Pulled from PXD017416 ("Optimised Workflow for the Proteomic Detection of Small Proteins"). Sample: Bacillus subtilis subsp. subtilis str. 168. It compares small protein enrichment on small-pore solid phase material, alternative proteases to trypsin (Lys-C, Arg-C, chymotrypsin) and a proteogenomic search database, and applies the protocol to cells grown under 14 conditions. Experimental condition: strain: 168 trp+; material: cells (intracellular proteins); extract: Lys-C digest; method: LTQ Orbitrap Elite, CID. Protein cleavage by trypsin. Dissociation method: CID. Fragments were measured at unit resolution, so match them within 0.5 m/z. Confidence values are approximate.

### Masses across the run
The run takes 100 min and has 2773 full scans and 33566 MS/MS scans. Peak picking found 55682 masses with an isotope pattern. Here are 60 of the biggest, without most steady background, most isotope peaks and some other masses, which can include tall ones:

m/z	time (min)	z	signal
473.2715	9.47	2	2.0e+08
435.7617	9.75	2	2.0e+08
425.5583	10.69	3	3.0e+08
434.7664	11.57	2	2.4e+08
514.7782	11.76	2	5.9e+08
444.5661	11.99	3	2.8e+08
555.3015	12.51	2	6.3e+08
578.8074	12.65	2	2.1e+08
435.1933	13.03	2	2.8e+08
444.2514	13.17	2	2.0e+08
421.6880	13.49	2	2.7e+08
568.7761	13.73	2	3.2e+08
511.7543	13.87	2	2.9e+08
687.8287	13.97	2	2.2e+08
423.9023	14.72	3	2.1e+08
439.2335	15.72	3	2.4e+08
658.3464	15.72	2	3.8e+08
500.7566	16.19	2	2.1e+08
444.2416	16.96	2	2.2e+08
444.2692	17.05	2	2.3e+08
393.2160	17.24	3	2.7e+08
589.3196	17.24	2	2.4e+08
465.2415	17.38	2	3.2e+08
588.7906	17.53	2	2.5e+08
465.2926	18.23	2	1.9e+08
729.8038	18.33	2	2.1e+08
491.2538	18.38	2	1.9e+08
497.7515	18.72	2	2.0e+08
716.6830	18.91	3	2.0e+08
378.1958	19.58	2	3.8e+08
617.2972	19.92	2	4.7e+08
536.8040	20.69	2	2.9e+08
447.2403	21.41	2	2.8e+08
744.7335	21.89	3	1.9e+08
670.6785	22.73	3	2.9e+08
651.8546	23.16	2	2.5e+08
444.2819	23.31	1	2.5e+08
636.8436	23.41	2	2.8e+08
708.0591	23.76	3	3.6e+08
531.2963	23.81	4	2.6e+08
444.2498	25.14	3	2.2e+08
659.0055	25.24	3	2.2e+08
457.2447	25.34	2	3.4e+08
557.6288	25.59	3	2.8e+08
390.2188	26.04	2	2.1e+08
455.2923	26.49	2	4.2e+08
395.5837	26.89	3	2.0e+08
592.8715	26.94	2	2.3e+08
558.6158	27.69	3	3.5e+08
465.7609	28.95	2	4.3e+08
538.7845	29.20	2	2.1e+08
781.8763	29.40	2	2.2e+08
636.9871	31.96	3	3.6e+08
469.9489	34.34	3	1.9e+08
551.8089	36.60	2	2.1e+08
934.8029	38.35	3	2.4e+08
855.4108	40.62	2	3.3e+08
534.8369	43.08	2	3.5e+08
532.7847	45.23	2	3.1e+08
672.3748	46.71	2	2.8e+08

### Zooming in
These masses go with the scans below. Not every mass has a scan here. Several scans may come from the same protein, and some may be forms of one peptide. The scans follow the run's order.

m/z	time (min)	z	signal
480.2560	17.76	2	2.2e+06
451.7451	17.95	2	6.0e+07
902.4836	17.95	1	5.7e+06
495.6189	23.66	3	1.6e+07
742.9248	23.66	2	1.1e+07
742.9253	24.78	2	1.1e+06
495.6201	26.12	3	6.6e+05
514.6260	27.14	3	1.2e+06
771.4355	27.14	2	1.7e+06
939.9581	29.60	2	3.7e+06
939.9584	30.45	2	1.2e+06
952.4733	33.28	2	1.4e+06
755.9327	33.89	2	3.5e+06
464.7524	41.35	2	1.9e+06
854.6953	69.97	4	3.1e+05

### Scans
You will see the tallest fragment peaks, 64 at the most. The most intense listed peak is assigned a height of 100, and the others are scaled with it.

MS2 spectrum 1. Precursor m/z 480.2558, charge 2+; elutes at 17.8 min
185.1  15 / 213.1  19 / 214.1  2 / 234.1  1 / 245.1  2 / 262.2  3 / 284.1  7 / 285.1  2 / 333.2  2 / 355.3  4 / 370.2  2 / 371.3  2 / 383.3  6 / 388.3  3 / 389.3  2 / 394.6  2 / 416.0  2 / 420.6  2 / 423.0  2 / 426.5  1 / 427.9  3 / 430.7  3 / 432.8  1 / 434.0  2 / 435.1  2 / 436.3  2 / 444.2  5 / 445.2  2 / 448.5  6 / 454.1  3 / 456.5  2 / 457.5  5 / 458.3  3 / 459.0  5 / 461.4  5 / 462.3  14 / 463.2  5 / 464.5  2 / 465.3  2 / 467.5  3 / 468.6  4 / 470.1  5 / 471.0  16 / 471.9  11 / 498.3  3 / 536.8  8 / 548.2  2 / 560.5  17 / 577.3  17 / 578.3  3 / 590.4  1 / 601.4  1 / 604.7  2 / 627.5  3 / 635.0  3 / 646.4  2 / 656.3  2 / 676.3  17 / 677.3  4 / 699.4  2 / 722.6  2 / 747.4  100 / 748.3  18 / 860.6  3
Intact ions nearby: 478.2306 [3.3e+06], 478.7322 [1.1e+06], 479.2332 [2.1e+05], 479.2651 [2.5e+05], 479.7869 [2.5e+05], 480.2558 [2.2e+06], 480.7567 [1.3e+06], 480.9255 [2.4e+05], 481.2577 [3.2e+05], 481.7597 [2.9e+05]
Interpreted peaks: a2+ 185.1 | b2+ 213.1 | b3+ 284.1 | y2+ 333.2 | a4+ 355.3 | b4+ 383.3 | y7++ 430.7 | y3-H2O+ 444.2 | y3+ 462.3 | y3+ isotope 463.2 | parent-H2O++ 471.0 | b5+ 498.3 | y4+ 577.3 | y4+ isotope 578.3 | b6+ 627.5 | y5+ 676.3 | y5+ isotope 677.3 | y6+ 747.4 | y6+ isotope 748.3 | y7+ 860.6
Interpretation: VLAVDEE[+57.0215]K (more likely than not, 70%)
From: General stress protein 13 (yugI, P80870), if the peptide is right

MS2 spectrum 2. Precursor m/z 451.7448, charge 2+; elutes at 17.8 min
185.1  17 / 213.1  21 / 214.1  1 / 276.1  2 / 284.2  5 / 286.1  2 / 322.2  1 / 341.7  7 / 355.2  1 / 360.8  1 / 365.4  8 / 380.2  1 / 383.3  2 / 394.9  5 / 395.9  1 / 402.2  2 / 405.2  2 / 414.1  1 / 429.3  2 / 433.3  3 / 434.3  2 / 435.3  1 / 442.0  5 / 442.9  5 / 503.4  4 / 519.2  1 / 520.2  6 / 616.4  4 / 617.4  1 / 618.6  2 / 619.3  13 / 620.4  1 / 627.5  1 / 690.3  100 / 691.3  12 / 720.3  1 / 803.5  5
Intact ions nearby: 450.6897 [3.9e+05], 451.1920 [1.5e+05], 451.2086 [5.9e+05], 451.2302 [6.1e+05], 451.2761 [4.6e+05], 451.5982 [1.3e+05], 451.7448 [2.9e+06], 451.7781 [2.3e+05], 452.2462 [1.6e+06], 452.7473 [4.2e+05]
Interpreted peaks: a2+ 185.1 | b2+ 213.1 | y2+ 276.1 | b3+ 284.2 | b4-H2O+ 365.4 | b4+ 383.3 | y3+ 405.2 | y4+ 520.2 | y5+ 619.3 | y5+ isotope 620.4 | y6+ 690.3 | y6+ isotope 691.3 | y7+ 803.5
Interpretation: VLAVDEEK (almost certain, 99%)
From: General stress protein 13 (yugI, P80870)

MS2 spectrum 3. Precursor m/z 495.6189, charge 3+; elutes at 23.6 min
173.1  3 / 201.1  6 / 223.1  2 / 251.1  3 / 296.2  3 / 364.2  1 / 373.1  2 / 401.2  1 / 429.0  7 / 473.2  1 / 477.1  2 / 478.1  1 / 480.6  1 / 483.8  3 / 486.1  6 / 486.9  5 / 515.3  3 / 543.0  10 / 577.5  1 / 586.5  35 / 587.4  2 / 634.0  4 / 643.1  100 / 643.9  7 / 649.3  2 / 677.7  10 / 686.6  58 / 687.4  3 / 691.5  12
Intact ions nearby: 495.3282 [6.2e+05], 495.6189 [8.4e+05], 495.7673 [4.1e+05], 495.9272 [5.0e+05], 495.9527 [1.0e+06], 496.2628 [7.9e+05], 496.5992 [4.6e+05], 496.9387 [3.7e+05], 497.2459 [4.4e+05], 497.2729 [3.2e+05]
Interpreted peaks: a2+ 173.1 | b2+ 201.1 | b3-H2O+ 296.2 | y12+++ 429.0 | y5+ 515.3 | y10++ 543.0 | y11++ 586.5 | y12++ or y6+ 643.1 | y13-H2O++ or y13-NH3++ 677.7 | y13++ 686.6
Interpretation: ISLSIRATQAAPEK (almost certain, 99%)
From: General stress protein 13 (yugI, P80870)

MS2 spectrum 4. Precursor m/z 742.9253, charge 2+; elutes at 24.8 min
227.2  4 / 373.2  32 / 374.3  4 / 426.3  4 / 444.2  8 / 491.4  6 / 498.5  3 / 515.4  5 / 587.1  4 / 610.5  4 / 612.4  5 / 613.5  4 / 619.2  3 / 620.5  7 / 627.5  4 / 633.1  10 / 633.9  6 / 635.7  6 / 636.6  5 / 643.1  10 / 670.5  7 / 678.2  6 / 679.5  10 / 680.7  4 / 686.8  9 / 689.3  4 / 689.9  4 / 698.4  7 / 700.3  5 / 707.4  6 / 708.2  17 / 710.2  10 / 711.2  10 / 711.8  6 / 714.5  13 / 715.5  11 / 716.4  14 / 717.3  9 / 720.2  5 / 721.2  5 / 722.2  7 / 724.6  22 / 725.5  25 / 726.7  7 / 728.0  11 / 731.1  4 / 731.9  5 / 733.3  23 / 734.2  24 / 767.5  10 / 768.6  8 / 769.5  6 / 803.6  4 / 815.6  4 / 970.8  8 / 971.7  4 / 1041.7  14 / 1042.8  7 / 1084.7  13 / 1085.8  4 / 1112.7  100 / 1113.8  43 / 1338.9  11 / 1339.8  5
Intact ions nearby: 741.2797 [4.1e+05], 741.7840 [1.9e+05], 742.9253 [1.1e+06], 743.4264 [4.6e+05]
Interpreted peaks: y3+ 373.2 | y3+ isotope 374.3 | y4-H2O+ 426.3 | y5-NH3+ 498.5 | y5+ 515.4 | y12++ 643.1 | b6+ 670.5 | y13++ 686.8 | b7-NH3+ 724.6 | parent-H2O++ 734.2 | y8+ 815.6 | b9+ 970.8 | b10+ 1041.7 | b10+ isotope 1042.8 | y10+ 1084.7 | y10+ isotope 1085.8 | b11+ 1112.7 | b11+ isotope 1113.8 | b13+ 1338.9 | b13+ isotope 1339.8
Interpretation: ISLSIRATQAAPEK (almost certain, 99%)
From: General stress protein 13 (yugI, P80870)

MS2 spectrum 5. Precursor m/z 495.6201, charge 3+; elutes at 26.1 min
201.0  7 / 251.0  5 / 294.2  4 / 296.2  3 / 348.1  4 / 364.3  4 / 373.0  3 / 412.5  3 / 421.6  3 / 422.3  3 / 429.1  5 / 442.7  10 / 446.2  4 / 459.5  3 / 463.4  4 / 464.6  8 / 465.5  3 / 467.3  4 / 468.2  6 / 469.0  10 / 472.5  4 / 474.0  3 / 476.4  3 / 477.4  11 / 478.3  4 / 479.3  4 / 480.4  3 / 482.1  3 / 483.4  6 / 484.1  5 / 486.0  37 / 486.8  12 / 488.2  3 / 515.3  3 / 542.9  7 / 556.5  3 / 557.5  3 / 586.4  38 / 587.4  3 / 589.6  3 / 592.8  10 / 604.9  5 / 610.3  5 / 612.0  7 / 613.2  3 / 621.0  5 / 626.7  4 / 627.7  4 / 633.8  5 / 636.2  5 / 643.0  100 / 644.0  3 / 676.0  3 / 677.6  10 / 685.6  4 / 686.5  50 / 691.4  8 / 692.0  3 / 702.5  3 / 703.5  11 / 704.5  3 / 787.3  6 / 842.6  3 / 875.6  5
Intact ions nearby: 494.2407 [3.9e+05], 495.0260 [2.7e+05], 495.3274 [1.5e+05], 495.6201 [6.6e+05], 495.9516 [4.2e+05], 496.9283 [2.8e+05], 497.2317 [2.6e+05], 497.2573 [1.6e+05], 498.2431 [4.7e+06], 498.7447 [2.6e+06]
Same neutral mass as scan 4, in a different charge state. The peaks in common include scan 4's y5+, y12++ and y13++.
Interpreted peaks: b2+ 201.0 | b9++ 486.0 | y5+ 515.3 | y11++ 586.4 | y12++ 643.0 | y13-H2O++ 677.6 | y13++ 686.5 | b8+ 842.6
Interpretation: ISLSIRATQAAPEK (highly likely, 95%)
From: General stress protein 13 (yugI, P80870)

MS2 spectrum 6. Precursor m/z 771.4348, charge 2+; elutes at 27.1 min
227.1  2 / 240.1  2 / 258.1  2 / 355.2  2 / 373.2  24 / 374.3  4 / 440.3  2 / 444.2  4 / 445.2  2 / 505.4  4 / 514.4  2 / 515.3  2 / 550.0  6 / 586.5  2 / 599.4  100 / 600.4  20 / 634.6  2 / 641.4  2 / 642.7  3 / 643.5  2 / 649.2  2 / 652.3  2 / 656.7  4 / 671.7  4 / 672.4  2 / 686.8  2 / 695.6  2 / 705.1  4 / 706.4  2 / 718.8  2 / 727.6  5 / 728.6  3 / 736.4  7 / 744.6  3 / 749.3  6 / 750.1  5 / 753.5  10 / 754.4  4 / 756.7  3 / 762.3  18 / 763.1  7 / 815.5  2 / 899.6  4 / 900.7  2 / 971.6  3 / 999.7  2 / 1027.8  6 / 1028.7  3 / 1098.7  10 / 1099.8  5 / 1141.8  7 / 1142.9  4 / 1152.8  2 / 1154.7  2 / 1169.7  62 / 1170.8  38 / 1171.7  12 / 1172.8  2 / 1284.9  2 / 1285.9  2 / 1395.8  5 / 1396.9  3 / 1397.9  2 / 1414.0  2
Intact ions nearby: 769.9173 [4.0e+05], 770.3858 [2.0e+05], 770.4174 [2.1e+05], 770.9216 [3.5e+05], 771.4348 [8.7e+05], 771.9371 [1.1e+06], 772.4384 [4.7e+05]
Relative to scan 5, this peptide measures about 57.02 Da heavier. Shared peaks include scan 5's y5+ and y11++. Shifted by that mass: that scan's b8+ to 899.6.
Interpreted peaks: y3+ 373.2 | y3+ isotope 374.3 | b4-H2O+ 440.3 | y4+ 444.2 | y4+ isotope 445.2 | y5+ 515.3 | y11++ 586.5 | b6+ 727.6 | b6+ isotope 728.6 | y7+ 744.6 | parent-H2O++ 762.3 | b8+ 899.6 | b8+ isotope 900.7 | y9+ 971.6 | b10+ 1098.7 | b10+ isotope 1099.8 | a11+ 1141.8 | b11-NH3+ 1152.8 | y11-NH3+ 1154.7 | b11+ 1169.7 | b11+ isotope 1170.8 | y11+ 1171.7 | y11+ isotope 1172.8 | y12+ 1284.9 | y12+ isotope 1285.9 | b13+ 1395.8 | b13+ isotope 1396.9
Interpretation: [+57.0215]-ISLSIRATQAAPEK (highly likely, 85%)
From: General stress protein 13 (yugI, P80870)

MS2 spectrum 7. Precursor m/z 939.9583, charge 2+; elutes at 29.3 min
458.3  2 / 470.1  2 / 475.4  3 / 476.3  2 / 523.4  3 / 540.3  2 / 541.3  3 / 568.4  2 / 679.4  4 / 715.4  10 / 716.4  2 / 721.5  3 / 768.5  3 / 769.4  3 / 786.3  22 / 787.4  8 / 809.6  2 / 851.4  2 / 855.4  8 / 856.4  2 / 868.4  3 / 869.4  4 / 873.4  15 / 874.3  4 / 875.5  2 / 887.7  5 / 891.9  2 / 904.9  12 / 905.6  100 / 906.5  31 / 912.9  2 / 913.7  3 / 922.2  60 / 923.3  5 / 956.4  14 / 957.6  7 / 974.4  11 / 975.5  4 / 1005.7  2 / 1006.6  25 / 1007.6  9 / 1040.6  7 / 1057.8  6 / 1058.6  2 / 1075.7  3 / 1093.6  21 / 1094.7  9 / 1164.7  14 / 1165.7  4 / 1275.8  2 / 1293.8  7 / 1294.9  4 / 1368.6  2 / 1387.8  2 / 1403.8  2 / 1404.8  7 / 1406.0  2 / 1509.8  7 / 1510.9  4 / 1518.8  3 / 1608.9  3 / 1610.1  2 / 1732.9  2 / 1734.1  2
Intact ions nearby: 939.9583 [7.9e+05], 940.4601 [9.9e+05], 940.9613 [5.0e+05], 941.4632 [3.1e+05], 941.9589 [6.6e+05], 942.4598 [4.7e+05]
Interpreted peaks: y4-NH3+ 458.3 | y4+ 475.4 | b6-H2O+ 568.4 | y6+ 679.4 | b7+ 715.4 | b7+ isotope 716.4 | b8-H2O+ 768.5 | b8-NH3+ 769.4 | b8+ 786.3 | b8+ isotope 787.4 | b9-H2O+ 855.4 | b9+ 873.4 | b9+ isotope 874.3 | y8-H2O+ 887.7 | y17++ 904.9 | y8+ 905.6 | y8+ isotope 906.5 | b10-H2O+ 956.4 | b10+ 974.4 | b10+ isotope 975.5 | y9+ 1006.6 | y9+ isotope 1007.6 | y10-H2O+ 1075.7 | y10+ 1093.6 | y10+ isotope 1094.7 | y11+ 1164.7 | y11+ isotope 1165.7 | y12-H2O+ 1275.8 | y12+ 1293.8 | y12+ isotope 1294.9 | y14+ 1509.8 | y14+ isotope 1510.9 | b15+ 1518.8 | y15+ 1608.9 | y15+ isotope 1610.1 | b17+ 1732.9 | b17+ isotope 1734.1
Interpretation: AAQVSEEASTPQ[+0.9840]GFNTLK (highly likely, 85%); AAQVSEEASTPQGFN[+0.9840]TLK (less likely, 10%)
From: General stress protein 13 (yugI, P80870)

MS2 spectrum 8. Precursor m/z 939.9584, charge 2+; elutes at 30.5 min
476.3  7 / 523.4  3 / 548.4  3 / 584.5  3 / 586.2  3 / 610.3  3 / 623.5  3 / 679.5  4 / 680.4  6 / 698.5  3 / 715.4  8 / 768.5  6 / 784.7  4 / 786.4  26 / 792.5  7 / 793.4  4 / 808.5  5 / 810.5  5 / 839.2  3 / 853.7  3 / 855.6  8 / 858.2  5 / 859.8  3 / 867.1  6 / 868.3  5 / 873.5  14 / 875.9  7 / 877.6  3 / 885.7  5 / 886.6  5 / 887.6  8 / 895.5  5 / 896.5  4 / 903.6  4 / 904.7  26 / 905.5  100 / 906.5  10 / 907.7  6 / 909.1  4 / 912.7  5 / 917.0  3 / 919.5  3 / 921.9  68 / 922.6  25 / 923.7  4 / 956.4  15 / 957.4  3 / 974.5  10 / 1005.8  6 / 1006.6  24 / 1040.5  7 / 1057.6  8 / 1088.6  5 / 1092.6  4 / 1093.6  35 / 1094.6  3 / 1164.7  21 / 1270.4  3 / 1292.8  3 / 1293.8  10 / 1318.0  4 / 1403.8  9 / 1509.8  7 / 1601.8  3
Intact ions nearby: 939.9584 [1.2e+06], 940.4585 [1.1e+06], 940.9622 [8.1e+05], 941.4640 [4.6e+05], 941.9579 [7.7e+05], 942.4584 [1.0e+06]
Same precursor as scan 7. A modification may sit on another residue here, which would move the fragments between the two sites. Shared peaks include that scan's b10+, y8+, y9+, y10+, y11+, y12+, y14+ and y17++.
Interpreted peaks: y4+ 476.3 | y5+ 623.5 | y6+ 680.4 | b7-NH3+ 698.5 | b7+ 715.4 | b8-H2O+ 768.5 | b8+ 786.4 | y7+ 808.5 | b9+ 873.5 | y8-H2O+ 887.6 | y17++ 904.7 | y8+ 905.5 | y8+ isotope 906.5 | b10-H2O+ 956.4 | b10+ 974.5 | y9+ 1006.6 | y10+ 1093.6 | y10+ isotope 1094.6 | y11+ 1164.7 | y12+ 1293.8 | b14+ 1403.8 | y14+ 1509.8 | b16-H2O+ 1601.8
Interpretation: AAQVSEEASTPQGFN[+0.9840]TLK (highly likely, 90%)
From: General stress protein 13 (yugI, P80870)

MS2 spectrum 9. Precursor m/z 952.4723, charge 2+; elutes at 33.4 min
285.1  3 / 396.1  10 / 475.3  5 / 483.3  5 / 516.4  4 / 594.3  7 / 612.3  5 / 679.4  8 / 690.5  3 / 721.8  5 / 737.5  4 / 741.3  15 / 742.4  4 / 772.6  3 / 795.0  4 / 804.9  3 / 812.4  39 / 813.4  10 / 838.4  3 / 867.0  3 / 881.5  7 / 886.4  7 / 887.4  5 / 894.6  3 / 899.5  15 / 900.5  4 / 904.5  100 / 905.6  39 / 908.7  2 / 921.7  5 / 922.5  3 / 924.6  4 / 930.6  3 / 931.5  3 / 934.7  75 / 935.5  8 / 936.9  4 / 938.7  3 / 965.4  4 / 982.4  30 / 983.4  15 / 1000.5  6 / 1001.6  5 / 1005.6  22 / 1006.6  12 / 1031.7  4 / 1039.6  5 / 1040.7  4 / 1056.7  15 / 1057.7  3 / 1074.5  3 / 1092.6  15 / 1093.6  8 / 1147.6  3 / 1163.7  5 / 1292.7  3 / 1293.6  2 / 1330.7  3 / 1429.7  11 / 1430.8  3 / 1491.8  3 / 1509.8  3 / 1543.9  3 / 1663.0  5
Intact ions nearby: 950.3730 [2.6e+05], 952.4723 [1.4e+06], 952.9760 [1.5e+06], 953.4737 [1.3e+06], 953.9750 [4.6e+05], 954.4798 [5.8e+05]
Compared with scan 7, this peptide measures about 25.03 Da heavier. The peaks in common include that scan's y4+ and y6+. Moved by the same mass: scan 7's b15+ to 1543.9.
Interpreted peaks: b4+ 396.1 | y4+ 475.3 | b5+ 483.3 | b6-H2O+ 594.3 | b6+ 612.3 | y6+ 679.4 | b7+ 741.3 | b7+ isotope 742.4 | b8+ 812.4 | b8+ isotope 813.4 | b9-H2O+ 881.5 | b9+ 899.5 | b9+ isotope 900.5 | y8+ 904.5 | y8+ isotope 905.6 | b10-H2O+ 982.4 | b10-H2O+ isotope 983.4 | b10+ 1000.5 | b10+ isotope 1001.6 | y9+ 1005.6 | y9+ isotope 1006.6 | y10-H2O+ 1074.5 | y10+ 1092.6 | y10+ isotope 1093.6 | y11+ 1163.7 | y12+ 1292.7 | y12+ isotope 1293.6 | b14+ 1429.7 | b14+ isotope 1430.8 | y14-NH3+ 1491.8 | b15+ 1543.9
Interpretation: [+26.0157]-AAQVSEEASTPQGFNTLK (highly likely, 90%)
From: General stress protein 13 (yugI, P80870)

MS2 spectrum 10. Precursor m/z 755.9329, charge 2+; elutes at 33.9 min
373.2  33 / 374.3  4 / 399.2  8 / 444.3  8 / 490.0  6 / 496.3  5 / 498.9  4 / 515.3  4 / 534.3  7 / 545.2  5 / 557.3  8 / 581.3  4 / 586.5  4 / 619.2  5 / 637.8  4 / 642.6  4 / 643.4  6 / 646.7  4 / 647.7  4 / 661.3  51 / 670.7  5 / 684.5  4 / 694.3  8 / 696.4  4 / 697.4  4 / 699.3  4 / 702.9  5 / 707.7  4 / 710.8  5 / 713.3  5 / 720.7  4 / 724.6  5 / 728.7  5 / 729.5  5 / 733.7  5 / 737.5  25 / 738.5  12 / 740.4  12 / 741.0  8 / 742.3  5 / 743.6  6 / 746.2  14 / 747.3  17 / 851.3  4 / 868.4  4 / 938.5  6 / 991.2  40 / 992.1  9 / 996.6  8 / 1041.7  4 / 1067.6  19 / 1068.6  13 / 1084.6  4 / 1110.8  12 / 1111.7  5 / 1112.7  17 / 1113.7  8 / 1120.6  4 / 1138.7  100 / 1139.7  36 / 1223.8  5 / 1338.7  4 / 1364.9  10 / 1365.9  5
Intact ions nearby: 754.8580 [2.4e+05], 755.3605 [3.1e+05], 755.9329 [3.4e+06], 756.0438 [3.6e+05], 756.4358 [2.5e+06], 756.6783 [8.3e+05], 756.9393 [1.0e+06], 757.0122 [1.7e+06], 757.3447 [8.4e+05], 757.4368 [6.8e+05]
Relative to scan 5, this peptide measures about 26.01 Da heavier. The peaks in common include that scan's y5+ and y11++. Shifted by that mass: scan 5's b8+ to 868.4.
Interpreted peaks: y3+ 373.2 | y3+ isotope 374.3 | y4+ 444.3 | y5+ 515.3 | y11++ 586.5 | y6+ 643.4 | b6+ 696.4 | b8+ 868.4 | b9+ 996.6 | b10+ 1067.6 | b10+ isotope 1068.6 | y10+ 1084.6 | a11+ 1110.8 | b11-H2O+ 1120.6 | b11+ 1138.7 | b11+ isotope 1139.7 | b13+ 1364.9 | b13+ isotope 1365.9
Interpretation: [+26.0157]-ISLSIRATQAAPEK (more likely than not, 70%)
From: General stress protein 13 (yugI, P80870), if the peptide is right

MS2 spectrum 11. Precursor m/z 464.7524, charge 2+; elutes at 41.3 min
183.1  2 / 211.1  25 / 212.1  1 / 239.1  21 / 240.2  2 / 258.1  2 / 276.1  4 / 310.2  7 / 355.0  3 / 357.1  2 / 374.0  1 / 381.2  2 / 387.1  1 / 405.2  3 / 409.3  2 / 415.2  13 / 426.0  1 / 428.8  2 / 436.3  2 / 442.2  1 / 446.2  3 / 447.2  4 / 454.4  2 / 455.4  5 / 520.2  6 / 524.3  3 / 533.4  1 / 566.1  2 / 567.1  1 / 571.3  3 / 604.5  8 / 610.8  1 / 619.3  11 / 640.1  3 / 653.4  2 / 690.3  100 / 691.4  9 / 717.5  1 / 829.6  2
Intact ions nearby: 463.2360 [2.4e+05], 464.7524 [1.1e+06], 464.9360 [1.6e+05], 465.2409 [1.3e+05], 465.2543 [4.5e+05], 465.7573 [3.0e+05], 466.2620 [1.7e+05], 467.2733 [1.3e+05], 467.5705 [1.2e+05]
Interpreted peaks: no assignments
Interpretation: unknown

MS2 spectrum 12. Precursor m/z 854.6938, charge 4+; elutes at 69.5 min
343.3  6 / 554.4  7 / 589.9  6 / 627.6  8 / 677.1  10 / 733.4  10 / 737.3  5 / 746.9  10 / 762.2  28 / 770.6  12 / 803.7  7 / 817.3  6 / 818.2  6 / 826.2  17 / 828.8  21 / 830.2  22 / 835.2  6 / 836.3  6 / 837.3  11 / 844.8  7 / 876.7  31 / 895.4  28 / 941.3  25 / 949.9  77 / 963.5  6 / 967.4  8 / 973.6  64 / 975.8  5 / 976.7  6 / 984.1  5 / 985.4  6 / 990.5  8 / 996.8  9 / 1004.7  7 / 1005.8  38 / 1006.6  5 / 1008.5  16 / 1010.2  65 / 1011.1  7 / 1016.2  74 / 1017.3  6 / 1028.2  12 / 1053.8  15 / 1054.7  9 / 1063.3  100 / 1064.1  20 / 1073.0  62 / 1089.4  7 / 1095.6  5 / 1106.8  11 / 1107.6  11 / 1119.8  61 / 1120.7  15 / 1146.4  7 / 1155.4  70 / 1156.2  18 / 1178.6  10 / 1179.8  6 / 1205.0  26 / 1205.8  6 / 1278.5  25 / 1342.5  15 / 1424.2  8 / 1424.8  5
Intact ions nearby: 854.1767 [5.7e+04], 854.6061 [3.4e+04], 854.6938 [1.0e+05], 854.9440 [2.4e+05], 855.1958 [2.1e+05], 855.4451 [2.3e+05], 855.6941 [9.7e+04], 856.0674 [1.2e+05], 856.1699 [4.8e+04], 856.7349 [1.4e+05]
Interpreted peaks: a4+ 343.3 | y12++ 677.1 | b7+ 733.4 | y20+++ 746.9 | y14++ 762.2 | y21+++ or y7-NH3+ 770.6 | y22+++ 803.7 | y15++ 826.2 | y16++ 876.7 | y25+++ 895.4 | y17++ 941.3 | y26+++ 949.9 | y27+++ 973.6 | y9-H2O+ 985.4 | b10-H2O+ 990.5 | y18++ 1005.8 | b10+ 1008.5 | y28+++ 1016.2 | y29+++ 1053.8 | y19++ 1063.3 | b21-H2O++ or y30+++ 1073.0 | y20++ 1119.8 | y21++ 1155.4 | b12+ 1178.6 | b12+ isotope 1179.8 | y22++ 1205.0 | y23++ 1278.5 | y25++ 1342.5
Interpretation: VTGLQAYGAFVALDEETQGLVHISEVTHGFVK (almost certain, 99%)
From: General stress protein 13 (yugI, P80870)

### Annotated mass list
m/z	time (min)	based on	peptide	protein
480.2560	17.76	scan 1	VLAVDEE[+57.0215]K (uncertain)	yugI, if the peptide is right
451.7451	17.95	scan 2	VLAVDEEK	yugI
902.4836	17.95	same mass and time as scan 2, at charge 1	VLAVDEEK	yugI
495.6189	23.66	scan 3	ISLSIRATQAAPEK	yugI
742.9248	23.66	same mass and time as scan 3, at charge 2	ISLSIRATQAAPEK	yugI
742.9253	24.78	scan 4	ISLSIRATQAAPEK	yugI
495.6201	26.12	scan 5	ISLSIRATQAAPEK	yugI
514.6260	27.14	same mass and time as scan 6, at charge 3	[+57.0215]-ISLSIRATQAAPEK	yugI
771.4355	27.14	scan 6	[+57.0215]-ISLSIRATQAAPEK	yugI
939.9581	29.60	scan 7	AAQVSEEASTPQ[+0.9840]GFNTLK (site uncertain)	yugI
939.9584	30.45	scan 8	AAQVSEEASTPQGFN[+0.9840]TLK	yugI
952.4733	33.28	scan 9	[+26.0157]-AAQVSEEASTPQGFNTLK	yugI
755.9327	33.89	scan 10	[+26.0157]-ISLSIRATQAAPEK (uncertain)	yugI, if the peptide is right
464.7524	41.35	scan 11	unknown	-
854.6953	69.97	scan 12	VTGLQAYGAFVALDEETQGLVHISEVTHGFVK	yugI

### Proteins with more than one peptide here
- Scans 2, 3, 4, 5, 6, 7, 8, 9 and 12: 4 peptides of General stress protein 13 (yugI, P80870). These scans cover residues 15-46, 62-69, 72-85 and 95-112 of its 130 residues. Scans 1 and 10 may belong here too.